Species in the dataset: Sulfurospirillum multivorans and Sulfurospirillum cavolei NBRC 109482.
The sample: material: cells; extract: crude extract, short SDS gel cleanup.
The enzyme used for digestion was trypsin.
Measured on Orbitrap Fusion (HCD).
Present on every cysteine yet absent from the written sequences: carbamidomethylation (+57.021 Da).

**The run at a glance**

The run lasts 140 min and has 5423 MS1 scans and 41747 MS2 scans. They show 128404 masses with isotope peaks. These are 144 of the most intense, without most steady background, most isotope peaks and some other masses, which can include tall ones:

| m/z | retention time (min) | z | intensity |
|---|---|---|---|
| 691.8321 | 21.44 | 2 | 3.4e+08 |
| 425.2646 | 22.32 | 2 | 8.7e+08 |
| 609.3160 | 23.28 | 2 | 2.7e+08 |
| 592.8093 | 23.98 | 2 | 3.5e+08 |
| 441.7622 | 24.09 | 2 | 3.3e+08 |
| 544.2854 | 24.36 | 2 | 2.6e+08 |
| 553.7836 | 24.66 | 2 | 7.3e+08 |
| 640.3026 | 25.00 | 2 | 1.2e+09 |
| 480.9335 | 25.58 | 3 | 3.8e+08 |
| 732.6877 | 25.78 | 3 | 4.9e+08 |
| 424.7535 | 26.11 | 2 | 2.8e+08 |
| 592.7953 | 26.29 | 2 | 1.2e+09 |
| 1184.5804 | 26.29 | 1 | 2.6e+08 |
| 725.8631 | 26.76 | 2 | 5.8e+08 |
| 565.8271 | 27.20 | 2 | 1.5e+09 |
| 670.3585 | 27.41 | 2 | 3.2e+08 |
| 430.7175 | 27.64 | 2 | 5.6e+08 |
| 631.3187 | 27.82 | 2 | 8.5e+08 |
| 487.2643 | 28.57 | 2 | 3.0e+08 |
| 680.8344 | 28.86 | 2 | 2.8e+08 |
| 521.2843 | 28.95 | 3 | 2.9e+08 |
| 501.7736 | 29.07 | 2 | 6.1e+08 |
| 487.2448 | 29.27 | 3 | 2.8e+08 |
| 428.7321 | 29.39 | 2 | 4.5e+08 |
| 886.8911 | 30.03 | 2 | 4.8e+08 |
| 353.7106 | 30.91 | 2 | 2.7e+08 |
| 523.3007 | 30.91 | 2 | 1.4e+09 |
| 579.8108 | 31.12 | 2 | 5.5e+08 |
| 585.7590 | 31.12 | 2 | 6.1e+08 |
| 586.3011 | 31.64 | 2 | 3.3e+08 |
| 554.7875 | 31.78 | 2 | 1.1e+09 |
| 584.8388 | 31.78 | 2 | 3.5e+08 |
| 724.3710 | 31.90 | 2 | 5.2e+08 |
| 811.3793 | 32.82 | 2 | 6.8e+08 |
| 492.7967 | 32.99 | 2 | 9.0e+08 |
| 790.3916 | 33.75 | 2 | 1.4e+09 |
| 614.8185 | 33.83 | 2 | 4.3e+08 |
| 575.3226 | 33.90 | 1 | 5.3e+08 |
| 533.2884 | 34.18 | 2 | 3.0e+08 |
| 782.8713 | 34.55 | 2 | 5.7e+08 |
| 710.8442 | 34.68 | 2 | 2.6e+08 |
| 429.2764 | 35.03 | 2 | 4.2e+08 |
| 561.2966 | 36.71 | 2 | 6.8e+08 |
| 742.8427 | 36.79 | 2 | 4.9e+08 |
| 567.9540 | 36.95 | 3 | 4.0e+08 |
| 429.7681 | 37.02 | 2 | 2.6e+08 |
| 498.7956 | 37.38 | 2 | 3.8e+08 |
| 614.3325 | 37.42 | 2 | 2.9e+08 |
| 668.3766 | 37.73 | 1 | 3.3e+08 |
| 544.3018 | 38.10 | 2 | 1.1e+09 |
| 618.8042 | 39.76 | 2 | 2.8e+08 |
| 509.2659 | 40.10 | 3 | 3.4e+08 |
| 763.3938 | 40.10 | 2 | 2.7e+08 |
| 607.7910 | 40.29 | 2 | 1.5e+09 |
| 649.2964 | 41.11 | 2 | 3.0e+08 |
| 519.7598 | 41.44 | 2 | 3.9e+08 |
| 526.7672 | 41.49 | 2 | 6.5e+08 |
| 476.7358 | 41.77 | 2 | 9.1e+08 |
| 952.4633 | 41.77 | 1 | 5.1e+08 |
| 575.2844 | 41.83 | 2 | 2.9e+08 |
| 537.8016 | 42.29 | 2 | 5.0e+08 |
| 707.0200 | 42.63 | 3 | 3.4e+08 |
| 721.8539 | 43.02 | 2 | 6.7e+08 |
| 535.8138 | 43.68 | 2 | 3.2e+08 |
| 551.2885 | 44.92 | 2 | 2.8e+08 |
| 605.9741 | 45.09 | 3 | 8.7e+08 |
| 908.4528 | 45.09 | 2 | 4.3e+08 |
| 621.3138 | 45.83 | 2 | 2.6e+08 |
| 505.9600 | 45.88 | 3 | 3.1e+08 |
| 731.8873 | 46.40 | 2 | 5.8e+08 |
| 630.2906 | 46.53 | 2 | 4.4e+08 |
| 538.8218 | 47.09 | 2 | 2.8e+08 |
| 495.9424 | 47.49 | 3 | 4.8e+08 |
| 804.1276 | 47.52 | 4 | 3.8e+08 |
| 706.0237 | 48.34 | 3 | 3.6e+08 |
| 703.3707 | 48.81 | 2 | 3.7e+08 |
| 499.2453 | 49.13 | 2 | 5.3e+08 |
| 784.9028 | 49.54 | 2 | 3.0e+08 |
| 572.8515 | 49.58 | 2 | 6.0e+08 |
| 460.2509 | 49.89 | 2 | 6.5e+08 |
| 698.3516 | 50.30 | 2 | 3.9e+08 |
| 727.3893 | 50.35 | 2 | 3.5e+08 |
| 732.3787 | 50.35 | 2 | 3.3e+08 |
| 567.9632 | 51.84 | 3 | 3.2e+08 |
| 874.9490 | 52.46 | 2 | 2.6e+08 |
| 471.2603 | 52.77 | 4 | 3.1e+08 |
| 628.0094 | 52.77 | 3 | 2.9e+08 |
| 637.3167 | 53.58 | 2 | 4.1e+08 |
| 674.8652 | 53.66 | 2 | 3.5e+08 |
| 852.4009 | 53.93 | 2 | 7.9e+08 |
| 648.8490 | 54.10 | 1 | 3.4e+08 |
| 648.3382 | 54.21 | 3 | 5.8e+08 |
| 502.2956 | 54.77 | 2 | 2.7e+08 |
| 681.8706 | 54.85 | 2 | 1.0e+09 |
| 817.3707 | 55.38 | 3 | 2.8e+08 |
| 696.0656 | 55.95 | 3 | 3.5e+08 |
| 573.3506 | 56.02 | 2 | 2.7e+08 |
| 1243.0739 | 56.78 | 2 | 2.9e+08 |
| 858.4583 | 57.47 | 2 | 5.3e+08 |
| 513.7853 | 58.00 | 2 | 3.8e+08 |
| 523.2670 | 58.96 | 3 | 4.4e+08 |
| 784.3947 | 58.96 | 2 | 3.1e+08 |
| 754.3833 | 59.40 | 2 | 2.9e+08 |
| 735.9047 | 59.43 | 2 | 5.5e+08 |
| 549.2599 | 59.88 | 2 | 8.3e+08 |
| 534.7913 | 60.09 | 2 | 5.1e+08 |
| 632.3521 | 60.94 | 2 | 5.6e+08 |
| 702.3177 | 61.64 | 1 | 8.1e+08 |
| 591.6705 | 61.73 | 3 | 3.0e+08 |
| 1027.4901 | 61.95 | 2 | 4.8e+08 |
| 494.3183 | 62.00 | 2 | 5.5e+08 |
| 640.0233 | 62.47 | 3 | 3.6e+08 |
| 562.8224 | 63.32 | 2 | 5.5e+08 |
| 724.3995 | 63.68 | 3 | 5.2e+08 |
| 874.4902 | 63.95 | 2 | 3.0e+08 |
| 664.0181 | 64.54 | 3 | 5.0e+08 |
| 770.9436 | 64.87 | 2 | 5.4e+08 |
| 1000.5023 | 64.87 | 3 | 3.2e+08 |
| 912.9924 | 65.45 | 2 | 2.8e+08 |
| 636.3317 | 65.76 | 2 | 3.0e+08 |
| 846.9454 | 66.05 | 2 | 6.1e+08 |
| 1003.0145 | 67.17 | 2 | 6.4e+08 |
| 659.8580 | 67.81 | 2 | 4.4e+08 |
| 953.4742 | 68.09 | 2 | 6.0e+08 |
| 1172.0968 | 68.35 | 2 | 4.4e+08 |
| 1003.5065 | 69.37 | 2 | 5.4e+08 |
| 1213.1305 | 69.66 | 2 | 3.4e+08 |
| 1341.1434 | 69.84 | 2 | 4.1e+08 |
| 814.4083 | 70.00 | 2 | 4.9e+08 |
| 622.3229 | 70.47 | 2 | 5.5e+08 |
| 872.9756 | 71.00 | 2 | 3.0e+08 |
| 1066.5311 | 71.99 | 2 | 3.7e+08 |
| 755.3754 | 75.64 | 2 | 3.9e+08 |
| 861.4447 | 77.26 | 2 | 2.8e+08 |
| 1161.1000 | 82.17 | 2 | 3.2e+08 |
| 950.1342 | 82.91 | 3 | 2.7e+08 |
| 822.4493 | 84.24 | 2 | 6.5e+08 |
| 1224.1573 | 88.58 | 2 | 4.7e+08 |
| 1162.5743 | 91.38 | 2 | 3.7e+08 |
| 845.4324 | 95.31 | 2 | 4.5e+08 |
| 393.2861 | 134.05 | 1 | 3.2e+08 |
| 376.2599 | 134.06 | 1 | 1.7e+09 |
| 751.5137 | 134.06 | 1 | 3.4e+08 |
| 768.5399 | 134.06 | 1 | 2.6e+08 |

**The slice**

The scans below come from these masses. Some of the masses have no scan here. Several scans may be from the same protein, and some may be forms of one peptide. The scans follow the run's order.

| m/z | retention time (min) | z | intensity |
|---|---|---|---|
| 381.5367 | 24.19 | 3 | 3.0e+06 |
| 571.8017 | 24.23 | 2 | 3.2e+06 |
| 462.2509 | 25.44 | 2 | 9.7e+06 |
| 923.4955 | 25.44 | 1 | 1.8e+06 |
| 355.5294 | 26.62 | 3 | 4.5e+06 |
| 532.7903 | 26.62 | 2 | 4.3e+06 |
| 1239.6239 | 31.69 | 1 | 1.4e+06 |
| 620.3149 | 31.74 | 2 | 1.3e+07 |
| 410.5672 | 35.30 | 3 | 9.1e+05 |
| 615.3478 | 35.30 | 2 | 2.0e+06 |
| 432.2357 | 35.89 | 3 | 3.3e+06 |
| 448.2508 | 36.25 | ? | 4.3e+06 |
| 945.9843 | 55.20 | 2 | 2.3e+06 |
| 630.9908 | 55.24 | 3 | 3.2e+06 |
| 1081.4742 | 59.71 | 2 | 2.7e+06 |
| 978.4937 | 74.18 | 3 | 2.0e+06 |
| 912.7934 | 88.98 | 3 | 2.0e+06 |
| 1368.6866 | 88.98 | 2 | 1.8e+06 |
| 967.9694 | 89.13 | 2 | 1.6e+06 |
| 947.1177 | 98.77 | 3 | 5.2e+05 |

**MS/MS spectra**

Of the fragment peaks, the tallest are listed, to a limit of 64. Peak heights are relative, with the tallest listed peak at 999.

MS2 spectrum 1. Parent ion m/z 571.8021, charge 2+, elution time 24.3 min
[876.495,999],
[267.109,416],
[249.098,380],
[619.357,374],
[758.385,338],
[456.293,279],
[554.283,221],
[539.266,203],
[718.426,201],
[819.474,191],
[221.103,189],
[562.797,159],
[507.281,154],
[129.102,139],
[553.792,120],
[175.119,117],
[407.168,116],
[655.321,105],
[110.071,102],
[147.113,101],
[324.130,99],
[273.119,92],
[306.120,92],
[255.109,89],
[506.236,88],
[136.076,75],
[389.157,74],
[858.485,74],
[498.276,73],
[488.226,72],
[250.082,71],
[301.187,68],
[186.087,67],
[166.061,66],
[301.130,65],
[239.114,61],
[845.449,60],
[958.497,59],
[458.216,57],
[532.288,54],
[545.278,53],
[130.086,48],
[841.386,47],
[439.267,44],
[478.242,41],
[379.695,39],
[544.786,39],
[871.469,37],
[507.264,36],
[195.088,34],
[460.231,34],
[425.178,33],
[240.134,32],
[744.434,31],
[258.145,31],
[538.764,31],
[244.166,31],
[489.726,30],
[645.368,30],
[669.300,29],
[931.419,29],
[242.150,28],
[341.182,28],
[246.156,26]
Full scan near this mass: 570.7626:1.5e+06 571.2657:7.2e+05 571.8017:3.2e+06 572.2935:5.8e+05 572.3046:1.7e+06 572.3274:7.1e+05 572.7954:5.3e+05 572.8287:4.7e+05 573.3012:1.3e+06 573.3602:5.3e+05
Proposed peptide: EHGTVYPIAR
Assignment confidence: 0.99
From: UDP-N-acetylglucosamine 4-epimerase (SMUL_2472, A0AA86AQ39)
Ions assigned:
[876.495,999] "y8",
[267.109,416] "b2",
[249.098,380] "b2-H2O",
[619.357,374] "y5",
[758.385,338] "n/a",
[456.293,279] "y4",
[554.283,221] "n/a",
[539.266,203] "n/a",
[718.426,201] "y6",
[819.474,191] "y7",
[221.103,189] "n/a",
[562.797,159] "parent-H2O++",
[507.281,154] "y9++",
[129.102,139] "n/a",
[553.792,120] "n/a",
[175.119,117] "y1",
[407.168,116] "b4-H2O",
[655.321,105] "n/a",
[110.071,102] "imm H",
[147.113,101] "n/a",
[324.130,99] "b3",
[273.119,92] "n/a",
[306.120,92] "b3-H2O",
[255.109,89] "n/a",
[506.236,88] "b5-H2O",
[136.076,75] "imm Y",
[389.157,74] "n/a",
[858.485,74] "y8-H2O",
[498.276,73] "y9-H2O++",
[488.226,72] "n/a",
[250.082,71] "n/a",
[301.187,68] "n/a",
[186.087,67] "n/a",
[166.061,66] "n/a",
[301.130,65] "n/a",
[239.114,61] "a2",
[845.449,60] "n/a",
[958.497,59] "n/a",
[458.216,57] "n/a",
[532.288,54] "n/a",
[545.278,53] "n/a",
[130.086,48] "n/a",
[841.386,47] "n/a",
[439.267,44] "y4-NH3",
[478.242,41] "n/a",
[379.695,39] "n/a",
[544.786,39] "n/a",
[871.469,37] "n/a",
[507.264,36] "n/a",
[195.088,34] "internal HG",
[460.231,34] "n/a",
[425.178,33] "b4",
[240.134,32] "internal GTV-H2O",
[744.434,31] "n/a",
[258.145,31] "internal GTV",
[538.764,31] "n/a",
[244.166,31] "n/a",
[489.726,30] "n/a",
[645.368,30] "n/a",
[669.300,29] "b6-H2O",
[931.419,29] "n/a",
[242.150,28] "n/a",
[341.182,28] "n/a",
[246.156,26] "y2"

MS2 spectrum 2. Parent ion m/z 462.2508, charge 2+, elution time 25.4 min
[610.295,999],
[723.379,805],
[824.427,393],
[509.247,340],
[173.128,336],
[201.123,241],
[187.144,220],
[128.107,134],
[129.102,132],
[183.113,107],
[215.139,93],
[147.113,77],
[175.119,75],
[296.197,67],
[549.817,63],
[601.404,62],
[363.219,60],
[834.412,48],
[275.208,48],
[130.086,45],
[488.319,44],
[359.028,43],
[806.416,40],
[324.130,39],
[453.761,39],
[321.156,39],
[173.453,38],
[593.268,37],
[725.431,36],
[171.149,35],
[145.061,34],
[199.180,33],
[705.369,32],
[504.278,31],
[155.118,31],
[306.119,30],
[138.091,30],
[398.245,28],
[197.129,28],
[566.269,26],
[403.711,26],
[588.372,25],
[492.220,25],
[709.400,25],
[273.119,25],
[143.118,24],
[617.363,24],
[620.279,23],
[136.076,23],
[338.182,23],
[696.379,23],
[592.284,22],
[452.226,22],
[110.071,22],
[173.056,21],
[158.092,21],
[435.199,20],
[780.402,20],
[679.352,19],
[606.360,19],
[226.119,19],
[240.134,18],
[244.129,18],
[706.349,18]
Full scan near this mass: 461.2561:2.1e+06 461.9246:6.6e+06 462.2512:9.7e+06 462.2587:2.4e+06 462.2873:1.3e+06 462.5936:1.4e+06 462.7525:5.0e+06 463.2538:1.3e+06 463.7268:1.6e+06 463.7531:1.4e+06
Proposed peptide: VTITGNYR
Assignment confidence: 0.99
From: UDP-N-acetylglucosamine 4-epimerase (SMUL_2472, A0AA86AQ39)
Ions assigned:
[610.295,999] "y5",
[723.379,805] "y6",
[824.427,393] "y7",
[509.247,340] "y4",
[173.128,336] "a2",
[201.123,241] "b2",
[187.144,220] "internal TI-CO",
[128.107,134] "n/a",
[129.102,132] "n/a",
[183.113,107] "b2-H2O",
[215.139,93] "internal TI",
[147.113,77] "n/a",
[175.119,75] "y1",
[296.197,67] "b3-H2O",
[549.817,63] "n/a",
[601.404,62] "n/a",
[363.219,60] "n/a",
[834.412,48] "n/a",
[275.208,48] "n/a",
[130.086,45] "n/a",
[488.319,44] "n/a",
[359.028,43] "n/a",
[806.416,40] "y7-H2O",
[324.130,39] "n/a",
[453.761,39] "n/a",
[321.156,39] "y2-NH3",
[173.453,38] "n/a",
[593.268,37] "y5-NH3",
[725.431,36] "n/a",
[171.149,35] "n/a",
[145.061,34] "n/a",
[199.180,33] "n/a",
[705.369,32] "y6-H2O",
[504.278,31] "n/a",
[155.118,31] "n/a",
[306.119,30] "n/a",
[138.091,30] "n/a",
[398.245,28] "n/a",
[197.129,28] "internal TI-H2O",
[566.269,26] "n/a",
[403.711,26] "y7-H2O++",
[588.372,25] "n/a",
[492.220,25] "y4-NH3",
[709.400,25] "n/a",
[273.119,25] "internal TGN",
[143.118,24] "n/a",
[617.363,24] "n/a",
[620.279,23] "n/a",
[136.076,23] "imm Y",
[338.182,23] "y2",
[696.379,23] "n/a",
[592.284,22] "y5-H2O",
[452.226,22] "y3",
[110.071,22] "n/a",
[173.056,21] "n/a",
[158.092,21] "y1-NH3",
[435.199,20] "y3-NH3",
[780.402,20] "n/a",
[679.352,19] "n/a",
[606.360,19] "n/a",
[226.119,19] "n/a",
[240.134,18] "n/a",
[244.129,18] "n/a",
[706.349,18] "y6-NH3"

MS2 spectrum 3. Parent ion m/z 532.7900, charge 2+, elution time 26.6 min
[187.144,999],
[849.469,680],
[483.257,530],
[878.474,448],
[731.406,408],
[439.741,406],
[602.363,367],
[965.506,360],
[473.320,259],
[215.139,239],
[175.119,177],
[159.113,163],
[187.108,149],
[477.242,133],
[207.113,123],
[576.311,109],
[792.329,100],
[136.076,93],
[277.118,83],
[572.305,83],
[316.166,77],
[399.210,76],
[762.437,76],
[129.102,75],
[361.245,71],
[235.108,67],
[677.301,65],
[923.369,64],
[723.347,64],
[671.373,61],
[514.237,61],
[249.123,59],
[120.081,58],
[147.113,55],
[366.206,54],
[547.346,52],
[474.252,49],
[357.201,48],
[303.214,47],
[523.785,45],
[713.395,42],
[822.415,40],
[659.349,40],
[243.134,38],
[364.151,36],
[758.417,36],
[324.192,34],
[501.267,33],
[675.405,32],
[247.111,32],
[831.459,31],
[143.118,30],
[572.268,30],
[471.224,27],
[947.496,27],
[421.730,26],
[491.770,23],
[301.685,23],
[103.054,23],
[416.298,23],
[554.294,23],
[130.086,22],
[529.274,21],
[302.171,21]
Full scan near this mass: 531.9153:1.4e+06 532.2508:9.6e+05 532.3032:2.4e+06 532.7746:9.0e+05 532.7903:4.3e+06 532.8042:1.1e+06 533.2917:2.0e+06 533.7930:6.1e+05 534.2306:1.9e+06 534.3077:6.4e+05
Proposed peptide: VSFEEGIKR
Assignment confidence: 0.99
From: UDP-N-acetylglucosamine 4-epimerase (SMUL_2472, A0AA86AQ39)
Ions assigned:
[187.144,999] "n/a",
[849.469,680] "n/a",
[483.257,530] "y8++",
[878.474,448] "y7",
[731.406,408] "y6",
[439.741,406] "y7++",
[602.363,367] "y5",
[965.506,360] "y8",
[473.320,259] "y4",
[215.139,239] "n/a",
[175.119,177] "y1",
[159.113,163] "a2",
[187.108,149] "b2",
[477.242,133] "n/a",
[207.113,123] "internal SF-CO",
[576.311,109] "n/a",
[792.329,100] "n/a",
[136.076,93] "n/a",
[277.118,83] "internal FE",
[572.305,83] "n/a",
[316.166,77] "b3-H2O",
[399.210,76] "n/a",
[762.437,76] "n/a",
[129.102,75] "n/a",
[361.245,71] "n/a",
[235.108,67] "internal SF",
[677.301,65] "n/a",
[923.369,64] "n/a",
[723.347,64] "n/a",
[671.373,61] "n/a",
[514.237,61] "n/a",
[249.123,59] "internal FE-CO",
[120.081,58] "imm F",
[147.113,55] "n/a",
[366.206,54] "y6++",
[547.346,52] "n/a",
[474.252,49] "y8-H2O++",
[357.201,48] "y6-H2O++",
[303.214,47] "y2",
[523.785,45] "parent-H2O++",
[713.395,42] "y6-H2O",
[822.415,40] "n/a",
[659.349,40] "n/a",
[243.134,38] "n/a",
[364.151,36] "internal SFE",
[758.417,36] "n/a",
[324.192,34] "n/a",
[501.267,33] "n/a",
[675.405,32] "n/a",
[247.111,32] "n/a",
[831.459,31] "n/a",
[143.118,30] "n/a",
[572.268,30] "n/a",
[471.224,27] "n/a",
[947.496,27] "y8-H2O",
[421.730,26] "n/a",
[491.770,23] "n/a",
[301.685,23] "y5++",
[103.054,23] "n/a",
[416.298,23] "y3",
[554.294,23] "n/a",
[130.086,22] "n/a",
[529.274,21] "n/a",
[302.171,21] "n/a"
Likely also present: TISSQSVTIK, 2+, precursor 532.30. Ions: y1 at 147.113, b2 at 215.139, b3 at 302.171, y3 at 361.245, y5 at 547.346, y6 at 675.405, y7 at 762.437, y8 at 849.469

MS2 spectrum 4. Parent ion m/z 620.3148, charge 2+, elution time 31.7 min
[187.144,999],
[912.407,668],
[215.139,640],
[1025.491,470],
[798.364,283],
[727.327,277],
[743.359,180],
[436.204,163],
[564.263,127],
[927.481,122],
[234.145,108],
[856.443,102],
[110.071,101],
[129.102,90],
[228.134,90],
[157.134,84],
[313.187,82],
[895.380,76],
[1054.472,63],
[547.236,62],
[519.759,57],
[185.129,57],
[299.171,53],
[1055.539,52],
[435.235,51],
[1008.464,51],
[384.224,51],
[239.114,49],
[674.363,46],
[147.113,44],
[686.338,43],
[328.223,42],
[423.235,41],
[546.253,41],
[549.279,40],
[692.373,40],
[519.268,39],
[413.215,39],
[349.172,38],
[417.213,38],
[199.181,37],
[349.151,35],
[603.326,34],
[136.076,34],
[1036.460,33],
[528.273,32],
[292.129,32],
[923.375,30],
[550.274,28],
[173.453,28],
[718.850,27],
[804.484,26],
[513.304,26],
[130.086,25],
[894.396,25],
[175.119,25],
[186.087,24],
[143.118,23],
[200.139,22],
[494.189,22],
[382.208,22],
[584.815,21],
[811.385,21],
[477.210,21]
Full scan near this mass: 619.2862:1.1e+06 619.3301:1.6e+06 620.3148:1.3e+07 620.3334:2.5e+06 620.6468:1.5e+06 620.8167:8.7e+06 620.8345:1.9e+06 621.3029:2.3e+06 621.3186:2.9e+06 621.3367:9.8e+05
Proposed peptide: TLINAYQSDSK
Assignment confidence: 0.99
From: UDP-N-acetylglucosamine 4-epimerase (SMUL_2472, A0AA86AQ39)
Ions assigned:
[187.144,999] "a2",
[912.407,668] "y8",
[215.139,640] "b2",
[1025.491,470] "y9",
[798.364,283] "y7",
[727.327,277] "y6",
[743.359,180] "n/a",
[436.204,163] "y4",
[564.263,127] "y5",
[927.481,122] "n/a",
[234.145,108] "y2",
[856.443,102] "n/a",
[110.071,101] "n/a",
[129.102,90] "y1-H2O",
[228.134,90] "internal IN",
[157.134,84] "n/a",
[313.187,82] "n/a",
[895.380,76] "y8-NH3",
[1054.472,63] "n/a",
[547.236,62] "y5-NH3",
[519.759,57] "n/a",
[185.129,57] "n/a",
[299.171,53] "internal INA",
[1055.539,52] "n/a",
[435.235,51] "n/a",
[1008.464,51] "y9-NH3",
[384.224,51] "n/a",
[239.114,49] "n/a",
[674.363,46] "n/a",
[147.113,44] "y1",
[686.338,43] "n/a",
[328.223,42] "b3",
[423.235,41] "n/a",
[546.253,41] "y5-H2O",
[549.279,40] "n/a",
[692.373,40] "n/a",
[519.268,39] "n/a",
[413.215,39] "n/a",
[349.172,38] "y3",
[417.213,38] "n/a",
[199.181,37] "n/a",
[349.151,35] "internal NAY",
[603.326,34] "n/a",
[136.076,34] "imm Y",
[1036.460,33] "n/a",
[528.273,32] "n/a",
[292.129,32] "internal YQ",
[923.375,30] "n/a",
[550.274,28] "n/a",
[173.453,28] "n/a",
[718.850,27] "n/a",
[804.484,26] "n/a",
[513.304,26] "b5",
[130.086,25] "y1-NH3",
[894.396,25] "y8-H2O",
[175.119,25] "n/a",
[186.087,24] "internal NA",
[143.118,23] "n/a",
[200.139,22] "internal IN-CO",
[494.189,22] "internal YQSD",
[382.208,22] "n/a",
[584.815,21] "n/a",
[811.385,21] "n/a",
[477.210,21] "internal NAYQ"
Likely also present: ALQALGHNPYR, 2+, precursor 620.33. Ions: y1 at 175.119, b2 at 185.129, b3 at 313.187, b4 at 384.224, y3 at 435.235, y4 at 549.279, y5 at 686.338, y6 at 743.359, y7 at 856.443, y8 at 927.481, y9 at 1055.539

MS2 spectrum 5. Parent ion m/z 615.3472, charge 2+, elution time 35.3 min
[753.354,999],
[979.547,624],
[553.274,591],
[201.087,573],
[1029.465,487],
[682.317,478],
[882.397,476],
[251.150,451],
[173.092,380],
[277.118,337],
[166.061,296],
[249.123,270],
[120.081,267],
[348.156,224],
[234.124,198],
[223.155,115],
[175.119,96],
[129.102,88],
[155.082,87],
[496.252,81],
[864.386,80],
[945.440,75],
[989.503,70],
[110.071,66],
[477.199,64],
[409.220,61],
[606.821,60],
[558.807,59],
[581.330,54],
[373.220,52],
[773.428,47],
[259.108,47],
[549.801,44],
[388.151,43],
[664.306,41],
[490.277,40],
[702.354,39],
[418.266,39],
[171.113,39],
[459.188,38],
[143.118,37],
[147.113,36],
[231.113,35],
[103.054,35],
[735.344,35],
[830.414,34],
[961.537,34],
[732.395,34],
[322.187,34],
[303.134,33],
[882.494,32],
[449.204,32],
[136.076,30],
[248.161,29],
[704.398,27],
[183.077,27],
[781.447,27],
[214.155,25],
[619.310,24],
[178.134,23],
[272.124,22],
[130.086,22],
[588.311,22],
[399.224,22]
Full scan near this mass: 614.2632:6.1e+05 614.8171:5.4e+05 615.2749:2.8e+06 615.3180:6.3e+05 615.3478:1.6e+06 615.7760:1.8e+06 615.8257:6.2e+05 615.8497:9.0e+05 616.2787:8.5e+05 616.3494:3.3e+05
Proposed peptide: IHPTSIYGITK
Assignment confidence: 0.99
From: UDP-N-acetylglucosamine 4-epimerase (SMUL_2472, A0AA86AQ39)
Ions assigned:
[753.354,999] "n/a",
[979.547,624] "y9",
[553.274,591] "n/a",
[201.087,573] "n/a",
[1029.465,487] "n/a",
[682.317,478] "n/a",
[882.397,476] "n/a",
[251.150,451] "b2",
[173.092,380] "n/a",
[277.118,337] "n/a",
[166.061,296] "n/a",
[249.123,270] "n/a",
[120.081,267] "n/a",
[348.156,224] "n/a",
[234.124,198] "n/a",
[223.155,115] "a2",
[175.119,96] "n/a",
[129.102,88] "y1-H2O",
[155.082,87] "n/a",
[496.252,81] "n/a",
[864.386,80] "n/a",
[945.440,75] "n/a",
[989.503,70] "n/a",
[110.071,66] "imm H",
[477.199,64] "n/a",
[409.220,61] "n/a",
[606.821,60] "n/a",
[558.807,59] "y10++",
[581.330,54] "y5",
[373.220,52] "n/a",
[773.428,47] "n/a",
[259.108,47] "n/a",
[549.801,44] "y10-H2O++",
[388.151,43] "n/a",
[664.306,41] "n/a",
[490.277,40] "y9++",
[702.354,39] "n/a",
[418.266,39] "y4",
[171.113,39] "n/a",
[459.188,38] "n/a",
[143.118,37] "n/a",
[147.113,36] "y1",
[231.113,35] "n/a",
[103.054,35] "n/a",
[735.344,35] "n/a",
[830.414,34] "n/a",
[961.537,34] "y9-H2O",
[732.395,34] "n/a",
[322.187,34] "n/a",
[303.134,33] "n/a",
[882.494,32] "y8",
[449.204,32] "n/a",
[136.076,30] "imm Y",
[248.161,29] "y2",
[704.398,27] "n/a",
[183.077,27] "n/a",
[781.447,27] "y7",
[214.155,25] "n/a",
[619.310,24] "n/a",
[178.134,23] "n/a",
[272.124,22] "n/a",
[130.086,22] "y1-NH3",
[588.311,22] "n/a",
[399.224,22] "n/a"
Likely also present: AEFEAEGSSFR, 2+, precursor 615.27. Ions: y1 at 175.119, b2 at 201.087, y2 at 322.187, b3 at 348.156, y3 at 409.220, b4 at 477.199, y4 at 496.252, y5 at 553.274, y6 at 682.317, y7 at 753.354, y8 at 882.397, y9 at 1029.465

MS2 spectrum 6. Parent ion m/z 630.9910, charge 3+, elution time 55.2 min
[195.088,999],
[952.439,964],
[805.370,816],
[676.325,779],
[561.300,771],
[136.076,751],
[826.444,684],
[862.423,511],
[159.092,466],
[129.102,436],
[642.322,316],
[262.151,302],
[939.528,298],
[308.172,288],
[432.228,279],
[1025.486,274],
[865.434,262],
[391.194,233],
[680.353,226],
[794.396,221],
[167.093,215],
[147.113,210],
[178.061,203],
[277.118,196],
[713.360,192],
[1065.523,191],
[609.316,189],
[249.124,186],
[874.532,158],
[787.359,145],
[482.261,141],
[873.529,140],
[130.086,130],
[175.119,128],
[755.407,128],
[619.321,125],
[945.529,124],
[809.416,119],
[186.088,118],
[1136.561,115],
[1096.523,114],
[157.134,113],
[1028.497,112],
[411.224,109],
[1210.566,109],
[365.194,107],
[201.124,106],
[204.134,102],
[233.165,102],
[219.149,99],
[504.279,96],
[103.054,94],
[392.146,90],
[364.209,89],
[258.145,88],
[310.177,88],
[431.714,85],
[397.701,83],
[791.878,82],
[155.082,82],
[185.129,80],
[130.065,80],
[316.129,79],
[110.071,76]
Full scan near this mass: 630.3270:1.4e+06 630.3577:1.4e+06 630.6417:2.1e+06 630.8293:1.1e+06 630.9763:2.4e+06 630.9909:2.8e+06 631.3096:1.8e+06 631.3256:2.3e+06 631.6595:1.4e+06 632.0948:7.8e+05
Proposed peptide: IKNGNDIAIFEDGLESR
Assignment confidence: 0.99
From: UDP-N-acetylglucosamine 4-epimerase (SMUL_2472, A0AA86AQ39)
Ions assigned:
[195.088,999] "n/a",
[952.439,964] "y8",
[805.370,816] "y7",
[676.325,779] "y6",
[561.300,771] "y5",
[136.076,751] "n/a",
[826.444,684] "b8",
[862.423,511] "n/a",
[159.092,466] "n/a",
[129.102,436] "n/a",
[642.322,316] "b6",
[262.151,302] "y2",
[939.528,298] "b9",
[308.172,288] "n/a",
[432.228,279] "n/a",
[1025.486,274] "n/a",
[865.434,262] "n/a",
[391.194,233] "y3",
[680.353,226] "n/a",
[794.396,221] "n/a",
[167.093,215] "n/a",
[147.113,210] "n/a",
[178.061,203] "n/a",
[277.118,196] "n/a",
[713.360,192] "n/a",
[1065.523,191] "y9",
[609.316,189] "n/a",
[249.124,186] "n/a",
[874.532,158] "n/a",
[787.359,145] "y7-H2O",
[482.261,141] "n/a",
[873.529,140] "n/a",
[130.086,130] "n/a",
[175.119,128] "y1",
[755.407,128] "b7",
[619.321,125] "n/a",
[945.529,124] "n/a",
[809.416,119] "b8-NH3",
[186.088,118] "n/a",
[1136.561,115] "y10",
[1096.523,114] "n/a",
[157.134,113] "n/a",
[1028.497,112] "n/a",
[411.224,109] "n/a",
[1210.566,109] "n/a",
[365.194,107] "n/a",
[201.124,106] "n/a",
[204.134,102] "n/a",
[233.165,102] "n/a",
[219.149,99] "n/a",
[504.279,96] "y4",
[103.054,94] "n/a",
[392.146,90] "internal FED",
[364.209,89] "n/a",
[258.145,88] "n/a",
[310.177,88] "n/a",
[431.714,85] "n/a",
[397.701,83] "n/a",
[791.878,82] "n/a",
[155.082,82] "n/a",
[185.129,80] "n/a",
[130.065,80] "n/a",
[316.129,79] "n/a",
[110.071,76] "n/a"
Likely also present: GHLGPFANAYWGHATYK, 3+, precursor 630.64. Ions: y1 at 147.113, b2 at 195.088, b3 at 308.172, y2 at 310.177, b4 at 365.194, y3 at 411.224, y4 at 482.261, b6 at 609.316, y5 at 619.321, b7 at 680.353, b8 at 794.396, y7 at 862.423, b9 at 865.434, y8 at 1025.486, b10 at 1028.497, y9 at 1096.523, y10 at 1210.566

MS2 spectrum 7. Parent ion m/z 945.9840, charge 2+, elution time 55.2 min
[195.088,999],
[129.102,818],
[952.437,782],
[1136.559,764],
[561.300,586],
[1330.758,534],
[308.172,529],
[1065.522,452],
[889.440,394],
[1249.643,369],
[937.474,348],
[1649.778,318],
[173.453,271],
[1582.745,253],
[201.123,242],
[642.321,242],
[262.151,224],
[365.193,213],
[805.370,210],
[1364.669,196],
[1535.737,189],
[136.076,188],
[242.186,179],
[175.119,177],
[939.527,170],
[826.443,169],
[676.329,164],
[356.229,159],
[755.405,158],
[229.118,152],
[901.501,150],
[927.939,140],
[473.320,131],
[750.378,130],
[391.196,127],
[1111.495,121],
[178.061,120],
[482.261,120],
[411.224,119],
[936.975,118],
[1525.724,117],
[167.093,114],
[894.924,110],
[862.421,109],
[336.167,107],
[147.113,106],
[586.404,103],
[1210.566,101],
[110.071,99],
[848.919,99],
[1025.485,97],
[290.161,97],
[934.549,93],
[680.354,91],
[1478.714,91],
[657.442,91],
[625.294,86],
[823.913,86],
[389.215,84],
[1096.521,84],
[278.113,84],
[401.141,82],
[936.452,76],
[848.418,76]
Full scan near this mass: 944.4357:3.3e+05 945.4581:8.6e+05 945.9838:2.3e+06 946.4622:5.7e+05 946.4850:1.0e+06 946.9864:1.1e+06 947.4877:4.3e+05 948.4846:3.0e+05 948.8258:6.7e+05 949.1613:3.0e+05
Same neutral mass as scan 6, in a different charge state and at about the same time. Shared peaks include scan 6's y2, y3, y5, y6, y7, y8, y9 and y10.
Proposed peptide: IKNGNDIAIFEDGLESR
Assignment confidence: 0.99
From: UDP-N-acetylglucosamine 4-epimerase (SMUL_2472, A0AA86AQ39)
Ions assigned:
[195.088,999] "n/a",
[129.102,818] "n/a",
[952.437,782] "y8",
[1136.559,764] "y10",
[561.300,586] "y5",
[1330.758,534] "n/a",
[308.172,529] "n/a",
[1065.522,452] "y9",
[889.440,394] "y16++",
[1249.643,369] "y11",
[937.474,348] "parent-NH3++",
[1649.778,318] "y15",
[173.453,271] "n/a",
[1582.745,253] "n/a",
[201.123,242] "internal DI-CO",
[642.321,242] "b6",
[262.151,224] "y2",
[365.193,213] "n/a",
[805.370,210] "y7",
[1364.669,196] "y12",
[1535.737,189] "y14",
[136.076,188] "n/a",
[242.186,179] "b2",
[175.119,177] "y1",
[939.527,170] "b9",
[826.443,169] "b8",
[676.329,164] "y6",
[356.229,159] "b3",
[755.405,158] "b7",
[229.118,152] "internal DI",
[901.501,150] "n/a",
[927.939,140] "n/a",
[473.320,131] "n/a",
[750.378,130] "n/a",
[391.196,127] "y3",
[1111.495,121] "n/a",
[178.061,120] "n/a",
[482.261,120] "n/a",
[411.224,119] "n/a",
[936.975,118] "parent-H2O++",
[1525.724,117] "n/a",
[167.093,114] "n/a",
[894.924,110] "n/a",
[862.421,109] "n/a",
[336.167,107] "n/a",
[147.113,106] "n/a",
[586.404,103] "n/a",
[1210.566,101] "n/a",
[110.071,99] "n/a",
[848.919,99] "n/a",
[1025.485,97] "n/a",
[290.161,97] "n/a",
[934.549,93] "n/a",
[680.354,91] "n/a",
[1478.714,91] "y13",
[657.442,91] "n/a",
[625.294,86] "b6-NH3",
[823.913,86] "n/a",
[389.215,84] "n/a",
[1096.521,84] "n/a",
[278.113,84] "n/a",
[401.141,82] "internal NGND",
[936.452,76] "n/a",
[848.418,76] "n/a"
Likely also present: GHLGPFANAYWGHATYK, 2+, precursor 945.46. Ions: y1 at 147.113, b2 at 195.088, b3 at 308.172, b4 at 365.193, y3 at 411.224, y4 at 482.261, b7 at 680.354, y7 at 862.421, y8 at 1025.485, y9 at 1096.521, y10 at 1210.566, y13 at 1525.724, y14 at 1582.745

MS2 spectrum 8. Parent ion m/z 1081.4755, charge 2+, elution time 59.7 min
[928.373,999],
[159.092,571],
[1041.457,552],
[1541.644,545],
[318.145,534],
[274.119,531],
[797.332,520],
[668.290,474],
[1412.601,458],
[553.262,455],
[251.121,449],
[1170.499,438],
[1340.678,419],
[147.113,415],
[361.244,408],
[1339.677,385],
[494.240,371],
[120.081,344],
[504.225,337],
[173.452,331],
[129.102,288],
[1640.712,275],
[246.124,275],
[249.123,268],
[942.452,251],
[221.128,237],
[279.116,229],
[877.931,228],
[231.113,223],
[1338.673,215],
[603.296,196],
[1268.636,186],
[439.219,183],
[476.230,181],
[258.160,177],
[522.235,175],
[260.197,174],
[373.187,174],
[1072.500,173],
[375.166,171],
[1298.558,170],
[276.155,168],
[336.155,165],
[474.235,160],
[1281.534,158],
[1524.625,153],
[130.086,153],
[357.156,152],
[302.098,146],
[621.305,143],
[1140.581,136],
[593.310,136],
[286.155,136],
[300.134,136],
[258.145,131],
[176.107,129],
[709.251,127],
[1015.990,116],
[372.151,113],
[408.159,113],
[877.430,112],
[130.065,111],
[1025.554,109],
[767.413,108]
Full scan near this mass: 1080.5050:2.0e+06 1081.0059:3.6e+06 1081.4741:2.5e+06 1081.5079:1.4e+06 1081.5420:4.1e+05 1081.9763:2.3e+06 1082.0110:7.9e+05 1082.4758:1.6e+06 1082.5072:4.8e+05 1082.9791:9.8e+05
Proposed peptide: FTSWVENQEIMEDNYEK
Assignment confidence: 0.99
From: UDP-N-acetylglucosamine 4-epimerase (SMUL_2472, A0AA86AQ39)
Ions assigned:
[928.373,999] "y7",
[159.092,571] "imm W",
[1041.457,552] "y8",
[1541.644,545] "y12",
[318.145,534] "b3-H2O",
[274.119,531] "internal SW",
[797.332,520] "y6",
[668.290,474] "y5",
[1412.601,458] "y11",
[553.262,455] "y4",
[251.121,449] "n/a",
[1170.499,438] "y9",
[1340.678,419] "n/a",
[147.113,415] "y1",
[361.244,408] "n/a",
[1339.677,385] "n/a",
[494.240,371] "a4",
[120.081,344] "imm F",
[504.225,337] "b4-H2O",
[173.452,331] "n/a",
[129.102,288] "y1-H2O",
[1640.712,275] "y13",
[246.124,275] "internal SW-CO",
[249.123,268] "b2",
[942.452,251] "n/a",
[221.128,237] "a2",
[279.116,229] "n/a",
[877.931,228] "n/a",
[231.113,223] "b2-H2O",
[1338.673,215] "n/a",
[603.296,196] "b5-H2O",
[1268.636,186] "n/a",
[439.219,183] "y3",
[476.230,181] "n/a",
[258.160,177] "internal WV-CO",
[522.235,175] "b4",
[260.197,174] "n/a",
[373.187,174] "internal SWV",
[1072.500,173] "n/a",
[375.166,171] "internal TSW",
[1298.558,170] "y10",
[276.155,168] "y2",
[336.155,165] "b3",
[474.235,160] "internal TSWV",
[1281.534,158] "y10-NH3",
[1524.625,153] "y12-NH3",
[130.086,153] "y1-NH3",
[357.156,152] "internal TSW-H2O",
[302.098,146] "n/a",
[621.305,143] "b5",
[1140.581,136] "n/a",
[593.310,136] "a5",
[286.155,136] "internal WV",
[300.134,136] "n/a",
[258.145,131] "y2-H2O",
[176.107,129] "n/a",
[709.251,127] "n/a",
[1015.990,116] "n/a",
[372.151,113] "internal ENQ",
[408.159,113] "n/a",
[877.430,112] "n/a",
[130.065,111] "n/a",
[1025.554,109] "n/a",
[767.413,108] "n/a"
Likely also present: MFEGDEIAQDEKCFVTIK, 2+, precursor 1080.50. Ions: y2 at 260.197, b2 at 279.116, y3 at 361.244, b3 at 408.159, b6 at 709.251, y6 at 767.413, y11 at 1338.673

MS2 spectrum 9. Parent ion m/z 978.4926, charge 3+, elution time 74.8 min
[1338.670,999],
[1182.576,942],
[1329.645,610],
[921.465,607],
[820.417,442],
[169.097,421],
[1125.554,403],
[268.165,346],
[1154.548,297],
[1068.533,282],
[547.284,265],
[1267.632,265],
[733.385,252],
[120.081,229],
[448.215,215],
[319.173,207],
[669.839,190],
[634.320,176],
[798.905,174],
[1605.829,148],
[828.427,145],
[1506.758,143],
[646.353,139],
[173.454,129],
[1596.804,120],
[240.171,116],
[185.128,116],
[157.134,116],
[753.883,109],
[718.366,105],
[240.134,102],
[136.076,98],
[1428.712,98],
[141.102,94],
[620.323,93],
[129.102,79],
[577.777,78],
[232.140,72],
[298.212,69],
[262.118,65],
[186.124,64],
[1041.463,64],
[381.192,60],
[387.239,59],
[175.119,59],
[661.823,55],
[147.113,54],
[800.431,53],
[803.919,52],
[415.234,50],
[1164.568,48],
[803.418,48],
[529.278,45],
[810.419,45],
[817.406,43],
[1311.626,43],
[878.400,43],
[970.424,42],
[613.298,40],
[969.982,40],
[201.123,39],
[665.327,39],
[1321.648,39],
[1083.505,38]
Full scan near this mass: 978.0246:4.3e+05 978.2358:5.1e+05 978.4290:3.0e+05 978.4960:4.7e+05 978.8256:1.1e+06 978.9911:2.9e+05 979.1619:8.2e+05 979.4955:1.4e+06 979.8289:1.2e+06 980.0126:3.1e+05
Proposed peptide: unassigned

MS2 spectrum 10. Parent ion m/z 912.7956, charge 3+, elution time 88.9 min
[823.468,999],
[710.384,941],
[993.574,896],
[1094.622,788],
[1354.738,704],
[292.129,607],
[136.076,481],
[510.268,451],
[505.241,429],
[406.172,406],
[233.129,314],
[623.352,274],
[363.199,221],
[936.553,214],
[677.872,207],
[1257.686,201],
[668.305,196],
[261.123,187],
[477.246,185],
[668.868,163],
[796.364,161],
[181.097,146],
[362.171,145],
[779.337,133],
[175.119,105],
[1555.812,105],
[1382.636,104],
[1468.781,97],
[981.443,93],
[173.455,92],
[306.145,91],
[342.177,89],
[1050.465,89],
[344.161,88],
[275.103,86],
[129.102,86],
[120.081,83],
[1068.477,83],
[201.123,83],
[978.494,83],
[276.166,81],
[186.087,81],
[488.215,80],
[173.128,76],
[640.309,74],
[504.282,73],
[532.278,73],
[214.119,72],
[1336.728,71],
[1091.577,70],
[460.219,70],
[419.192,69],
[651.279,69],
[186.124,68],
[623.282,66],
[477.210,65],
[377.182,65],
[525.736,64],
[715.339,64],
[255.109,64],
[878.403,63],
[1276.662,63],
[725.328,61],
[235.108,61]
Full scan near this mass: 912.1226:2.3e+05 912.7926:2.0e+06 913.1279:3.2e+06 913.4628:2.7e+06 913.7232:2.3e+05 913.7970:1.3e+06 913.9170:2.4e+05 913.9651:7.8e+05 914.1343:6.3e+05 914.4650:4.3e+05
Proposed peptide: YQNVYGAGQSLSNPYTGILSIFSTR
Assignment confidence: 0.99
From: UDP-N-acetylglucosamine 4-epimerase (SMUL_2472, A0AA86AQ39)
Ions assigned:
[823.468,999] "y7",
[710.384,941] "y6",
[993.574,896] "y9",
[1094.622,788] "y10",
[1354.738,704] "y12",
[292.129,607] "b2",
[136.076,481] "imm Y",
[510.268,451] "y4",
[505.241,429] "b4",
[406.172,406] "b3",
[233.129,314] "internal PY-CO",
[623.352,274] "y5",
[363.199,221] "y3",
[936.553,214] "y8",
[677.872,207] "y12++",
[1257.686,201] "y11",
[668.305,196] "b5",
[261.123,187] "internal PY",
[477.246,185] "a4",
[668.868,163] "y12-H2O++",
[796.364,161] "b7",
[181.097,146] "n/a",
[362.171,145] "internal PYT",
[779.337,133] "b7-NH3",
[175.119,105] "y1",
[1555.812,105] "y14",
[1382.636,104] "b13",
[1468.781,97] "y13",
[981.443,93] "b9",
[173.455,92] "n/a",
[306.145,91] "n/a",
[342.177,89] "internal QNV",
[1050.465,89] "b10-H2O",
[344.161,88] "internal PYT-H2O",
[275.103,86] "b2-NH3",
[129.102,86] "n/a",
[120.081,83] "imm F",
[1068.477,83] "b10",
[201.123,83] "internal SL",
[978.494,83] "n/a",
[276.166,81] "y2",
[186.087,81] "internal GQ",
[488.215,80] "b4-NH3",
[173.128,76] "internal SL-CO",
[640.309,74] "a5",
[504.282,73] "n/a",
[532.278,73] "internal PYTGI",
[214.119,72] "internal NV",
[1336.728,71] "y12-H2O",
[1091.577,70] "n/a",
[460.219,70] "n/a",
[419.192,69] "internal PYTG",
[651.279,69] "b5-NH3",
[186.124,68] "internal NV-CO",
[623.282,66] "n/a",
[477.210,65] "n/a",
[377.182,65] "internal NVY",
[525.736,64] "n/a",
[715.339,64] "n/a",
[255.109,64] "n/a",
[878.403,63] "n/a",
[1276.662,63] "n/a",
[725.328,61] "b6",
[235.108,61] "internal FS"

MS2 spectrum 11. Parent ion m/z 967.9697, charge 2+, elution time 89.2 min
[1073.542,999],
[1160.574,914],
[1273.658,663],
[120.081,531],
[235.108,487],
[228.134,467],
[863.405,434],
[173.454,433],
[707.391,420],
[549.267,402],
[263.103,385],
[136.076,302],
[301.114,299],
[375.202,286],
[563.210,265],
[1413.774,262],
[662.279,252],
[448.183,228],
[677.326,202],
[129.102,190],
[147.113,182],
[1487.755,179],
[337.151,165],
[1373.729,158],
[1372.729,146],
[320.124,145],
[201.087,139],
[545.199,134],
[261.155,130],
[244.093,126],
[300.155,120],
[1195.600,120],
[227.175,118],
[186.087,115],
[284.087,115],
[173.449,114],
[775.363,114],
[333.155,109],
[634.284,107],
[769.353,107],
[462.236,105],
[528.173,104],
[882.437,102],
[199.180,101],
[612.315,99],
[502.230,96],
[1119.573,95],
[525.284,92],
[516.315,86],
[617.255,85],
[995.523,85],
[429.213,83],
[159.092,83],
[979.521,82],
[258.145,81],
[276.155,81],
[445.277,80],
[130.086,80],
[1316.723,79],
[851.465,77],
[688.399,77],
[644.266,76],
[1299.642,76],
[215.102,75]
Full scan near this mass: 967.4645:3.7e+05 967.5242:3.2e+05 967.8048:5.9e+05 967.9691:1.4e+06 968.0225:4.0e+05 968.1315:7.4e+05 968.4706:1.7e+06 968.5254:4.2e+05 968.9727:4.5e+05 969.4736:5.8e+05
Proposed peptide: DFGQDVLSPIWQSWEK
Assignment confidence: 0.99
From: Uncharacterized protein (SMUL_1065, A0AA86APJ4)
Ions assigned:
[1073.542,999] "y8",
[1160.574,914] "y9",
[1273.658,663] "y10",
[120.081,531] "imm F",
[235.108,487] "a2",
[228.134,467] "n/a",
[863.405,434] "y6",
[173.454,433] "n/a",
[707.391,420] "n/a",
[549.267,402] "y4",
[263.103,385] "b2",
[136.076,302] "n/a",
[301.114,299] "internal GQD",
[375.202,286] "n/a",
[563.210,265] "b5",
[1413.774,262] "n/a",
[662.279,252] "b6",
[448.183,228] "b4",
[677.326,202] "y5",
[129.102,190] "y1-H2O",
[147.113,182] "y1",
[1487.755,179] "y12",
[337.151,165] "n/a",
[1373.729,158] "y11 13C",
[1372.729,146] "y11",
[320.124,145] "b3",
[201.087,139] "n/a",
[545.199,134] "b5-H2O",
[261.155,130] "n/a",
[244.093,126] "internal QD",
[300.155,120] "n/a",
[1195.600,120] "n/a",
[227.175,118] "n/a",
[186.087,115] "internal GQ",
[284.087,115] "n/a",
[173.449,114] "n/a",
[775.363,114] "b7",
[333.155,109] "internal FGQ",
[634.284,107] "a6",
[769.353,107] "n/a",
[462.236,105] "y3",
[528.173,104] "n/a",
[882.437,102] "n/a",
[199.180,101] "n/a",
[612.315,99] "internal PIWQS",
[502.230,96] "n/a",
[1119.573,95] "n/a",
[525.284,92] "internal PIWQ",
[516.315,86] "n/a",
[617.255,85] "n/a",
[995.523,85] "n/a",
[429.213,83] "n/a",
[159.092,83] "imm W",
[979.521,82] "n/a",
[258.145,81] "y2-H2O",
[276.155,81] "y2",
[445.277,80] "n/a",
[130.086,80] "y1-NH3",
[1316.723,79] "n/a",
[851.465,77] "n/a",
[688.399,77] "n/a",
[644.266,76] "b6-H2O",
[1299.642,76] "n/a",
[215.102,75] "internal DV"
Likely also present: EAVFYGTGTTAGSNVFGFDGAYTAAAINK, 3+, precursor 967.47. Ions: b2 at 201.087, y2 at 261.155, b3 at 300.155, y4 at 445.277, y5 at 516.315, y7 at 688.399, y8 at 851.465, y10 at 979.521

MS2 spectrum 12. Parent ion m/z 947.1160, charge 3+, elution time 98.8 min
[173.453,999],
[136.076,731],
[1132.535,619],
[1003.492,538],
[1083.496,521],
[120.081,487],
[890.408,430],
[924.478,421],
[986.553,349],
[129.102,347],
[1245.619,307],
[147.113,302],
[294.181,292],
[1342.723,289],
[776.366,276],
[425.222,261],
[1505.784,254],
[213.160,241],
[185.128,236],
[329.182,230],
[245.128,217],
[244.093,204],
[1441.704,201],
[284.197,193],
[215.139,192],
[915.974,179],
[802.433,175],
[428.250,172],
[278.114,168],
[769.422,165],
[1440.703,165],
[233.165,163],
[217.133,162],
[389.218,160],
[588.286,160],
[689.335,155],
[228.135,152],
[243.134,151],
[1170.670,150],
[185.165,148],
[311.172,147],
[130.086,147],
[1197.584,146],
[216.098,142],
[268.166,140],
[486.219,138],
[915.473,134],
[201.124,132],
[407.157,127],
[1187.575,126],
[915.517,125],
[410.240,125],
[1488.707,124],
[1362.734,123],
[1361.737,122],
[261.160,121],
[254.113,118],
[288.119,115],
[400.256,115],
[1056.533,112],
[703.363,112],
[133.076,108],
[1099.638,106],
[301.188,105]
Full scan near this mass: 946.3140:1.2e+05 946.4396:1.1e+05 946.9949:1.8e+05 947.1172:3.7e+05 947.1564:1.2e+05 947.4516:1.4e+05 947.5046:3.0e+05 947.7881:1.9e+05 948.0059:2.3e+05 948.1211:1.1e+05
Proposed peptide: GGTLVQNVSEAMYNELELNSTYMFK as its M+1 isotope
Assignment confidence: 0.99
From: Uncharacterized protein (SMUL_1065, A0AA86APJ4)
Ions assigned:
[173.453,999] "n/a",
[136.076,731] "imm Y",
[1132.535,619] "y9",
[1003.492,538] "y8",
[1083.496,521] "n/a",
[120.081,487] "imm F",
[890.408,430] "y7",
[924.478,421] "n/a",
[986.553,349] "n/a",
[129.102,347] "y1-H2O",
[1245.619,307] "y10",
[147.113,302] "y1",
[294.181,292] "y2",
[1342.723,289] "n/a",
[776.366,276] "y6",
[425.222,261] "y3",
[1505.784,254] "n/a",
[213.160,241] "internal LV",
[185.128,236] "n/a",
[329.182,230] "b4",
[245.128,217] "n/a",
[244.093,204] "internal NE",
[1441.704,201] "n/a",
[284.197,193] "n/a",
[215.139,192] "internal TL",
[915.974,179] "n/a",
[802.433,175] "n/a",
[428.250,172] "b5",
[278.114,168] "internal YN",
[769.422,165] "b8",
[1440.703,165] "n/a",
[233.165,163] "n/a",
[217.133,162] "n/a",
[389.218,160] "n/a",
[588.286,160] "y4",
[689.335,155] "y5",
[228.135,152] "internal VQ",
[243.134,151] "internal EL",
[1170.670,150] "n/a",
[185.165,148] "internal LV-CO",
[311.172,147] "b4-H2O",
[130.086,147] "y1-NH3",
[1197.584,146] "n/a",
[216.098,142] "b3",
[268.166,140] "n/a",
[486.219,138] "internal NELE",
[915.473,134] "n/a",
[201.124,132] "n/a",
[407.157,127] "internal YNE",
[1187.575,126] "b12",
[915.517,125] "n/a",
[410.240,125] "b5-H2O",
[1488.707,124] "y12",
[1362.734,123] "n/a",
[1361.737,122] "n/a",
[261.160,121] "n/a",
[254.113,118] "n/a",
[288.119,115] "internal SEA",
[400.256,115] "a5",
[1056.533,112] "b11",
[703.363,112] "n/a",
[133.076,108] "n/a",
[1099.638,106] "n/a",
[301.188,105] "a4"

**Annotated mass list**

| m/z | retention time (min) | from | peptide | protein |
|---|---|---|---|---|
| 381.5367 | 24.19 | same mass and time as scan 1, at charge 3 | EHGTVYPIAR | UDP-N-acetylglucosamine 4-epimerase (A0AA86AQ39) |
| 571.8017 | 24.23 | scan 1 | EHGTVYPIAR | UDP-N-acetylglucosamine 4-epimerase (A0AA86AQ39) |
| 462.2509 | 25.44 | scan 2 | VTITGNYR | UDP-N-acetylglucosamine 4-epimerase (A0AA86AQ39) |
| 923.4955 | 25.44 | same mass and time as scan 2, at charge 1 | VTITGNYR | UDP-N-acetylglucosamine 4-epimerase (A0AA86AQ39) |
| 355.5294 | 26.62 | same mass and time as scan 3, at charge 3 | VSFEEGIKR | UDP-N-acetylglucosamine 4-epimerase (A0AA86AQ39) |
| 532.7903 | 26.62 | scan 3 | VSFEEGIKR | UDP-N-acetylglucosamine 4-epimerase (A0AA86AQ39) |
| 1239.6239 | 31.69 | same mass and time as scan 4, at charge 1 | TLINAYQSDSK | UDP-N-acetylglucosamine 4-epimerase (A0AA86AQ39) |
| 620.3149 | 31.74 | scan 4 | TLINAYQSDSK | UDP-N-acetylglucosamine 4-epimerase (A0AA86AQ39) |
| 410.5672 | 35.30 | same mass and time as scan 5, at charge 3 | IHPTSIYGITK | UDP-N-acetylglucosamine 4-epimerase (A0AA86AQ39) |
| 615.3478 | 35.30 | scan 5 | IHPTSIYGITK | UDP-N-acetylglucosamine 4-epimerase (A0AA86AQ39) |
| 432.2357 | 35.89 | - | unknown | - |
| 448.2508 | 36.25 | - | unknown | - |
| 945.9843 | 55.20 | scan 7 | IKNGNDIAIFEDGLESR | UDP-N-acetylglucosamine 4-epimerase (A0AA86AQ39) |
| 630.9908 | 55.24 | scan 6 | IKNGNDIAIFEDGLESR | UDP-N-acetylglucosamine 4-epimerase (A0AA86AQ39) |
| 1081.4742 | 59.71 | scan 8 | FTSWVENQEIMEDNYEK | UDP-N-acetylglucosamine 4-epimerase (A0AA86AQ39) |
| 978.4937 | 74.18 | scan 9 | unknown | - |
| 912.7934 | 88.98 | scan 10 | YQNVYGAGQSLSNPYTGILSIFSTR | UDP-N-acetylglucosamine 4-epimerase (A0AA86AQ39) |
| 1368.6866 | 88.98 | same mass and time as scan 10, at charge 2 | YQNVYGAGQSLSNPYTGILSIFSTR | UDP-N-acetylglucosamine 4-epimerase (A0AA86AQ39) |
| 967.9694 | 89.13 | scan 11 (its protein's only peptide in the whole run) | DFGQDVLSPIWQSWEK | Uncharacterized protein (A0AA86APJ4) (rests on one peptide) |
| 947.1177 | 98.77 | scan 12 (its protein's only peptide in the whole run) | GGTLVQNVSEAMYNELELNSTYMFK as its M+1 isotope | Uncharacterized protein (A0AA86APJ4) (rests on one peptide) |

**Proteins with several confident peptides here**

- Scans 1, 2, 3, 4, 5, 6, 7, 8 and 10: 8 peptides of UDP-N-acetylglucosamine 4-epimerase (SMUL_2472, A0AA86AQ39). These scans cover residues 140-149, 181-191, 214-255, 297-315 and 339-364 of its 376 residues.
- Scans 11 and 12: 2 peptides of Uncharacterized protein (SMUL_1065, A0AA86APJ4). These scans cover residues 130-154 and 162-177 of its 179 residues.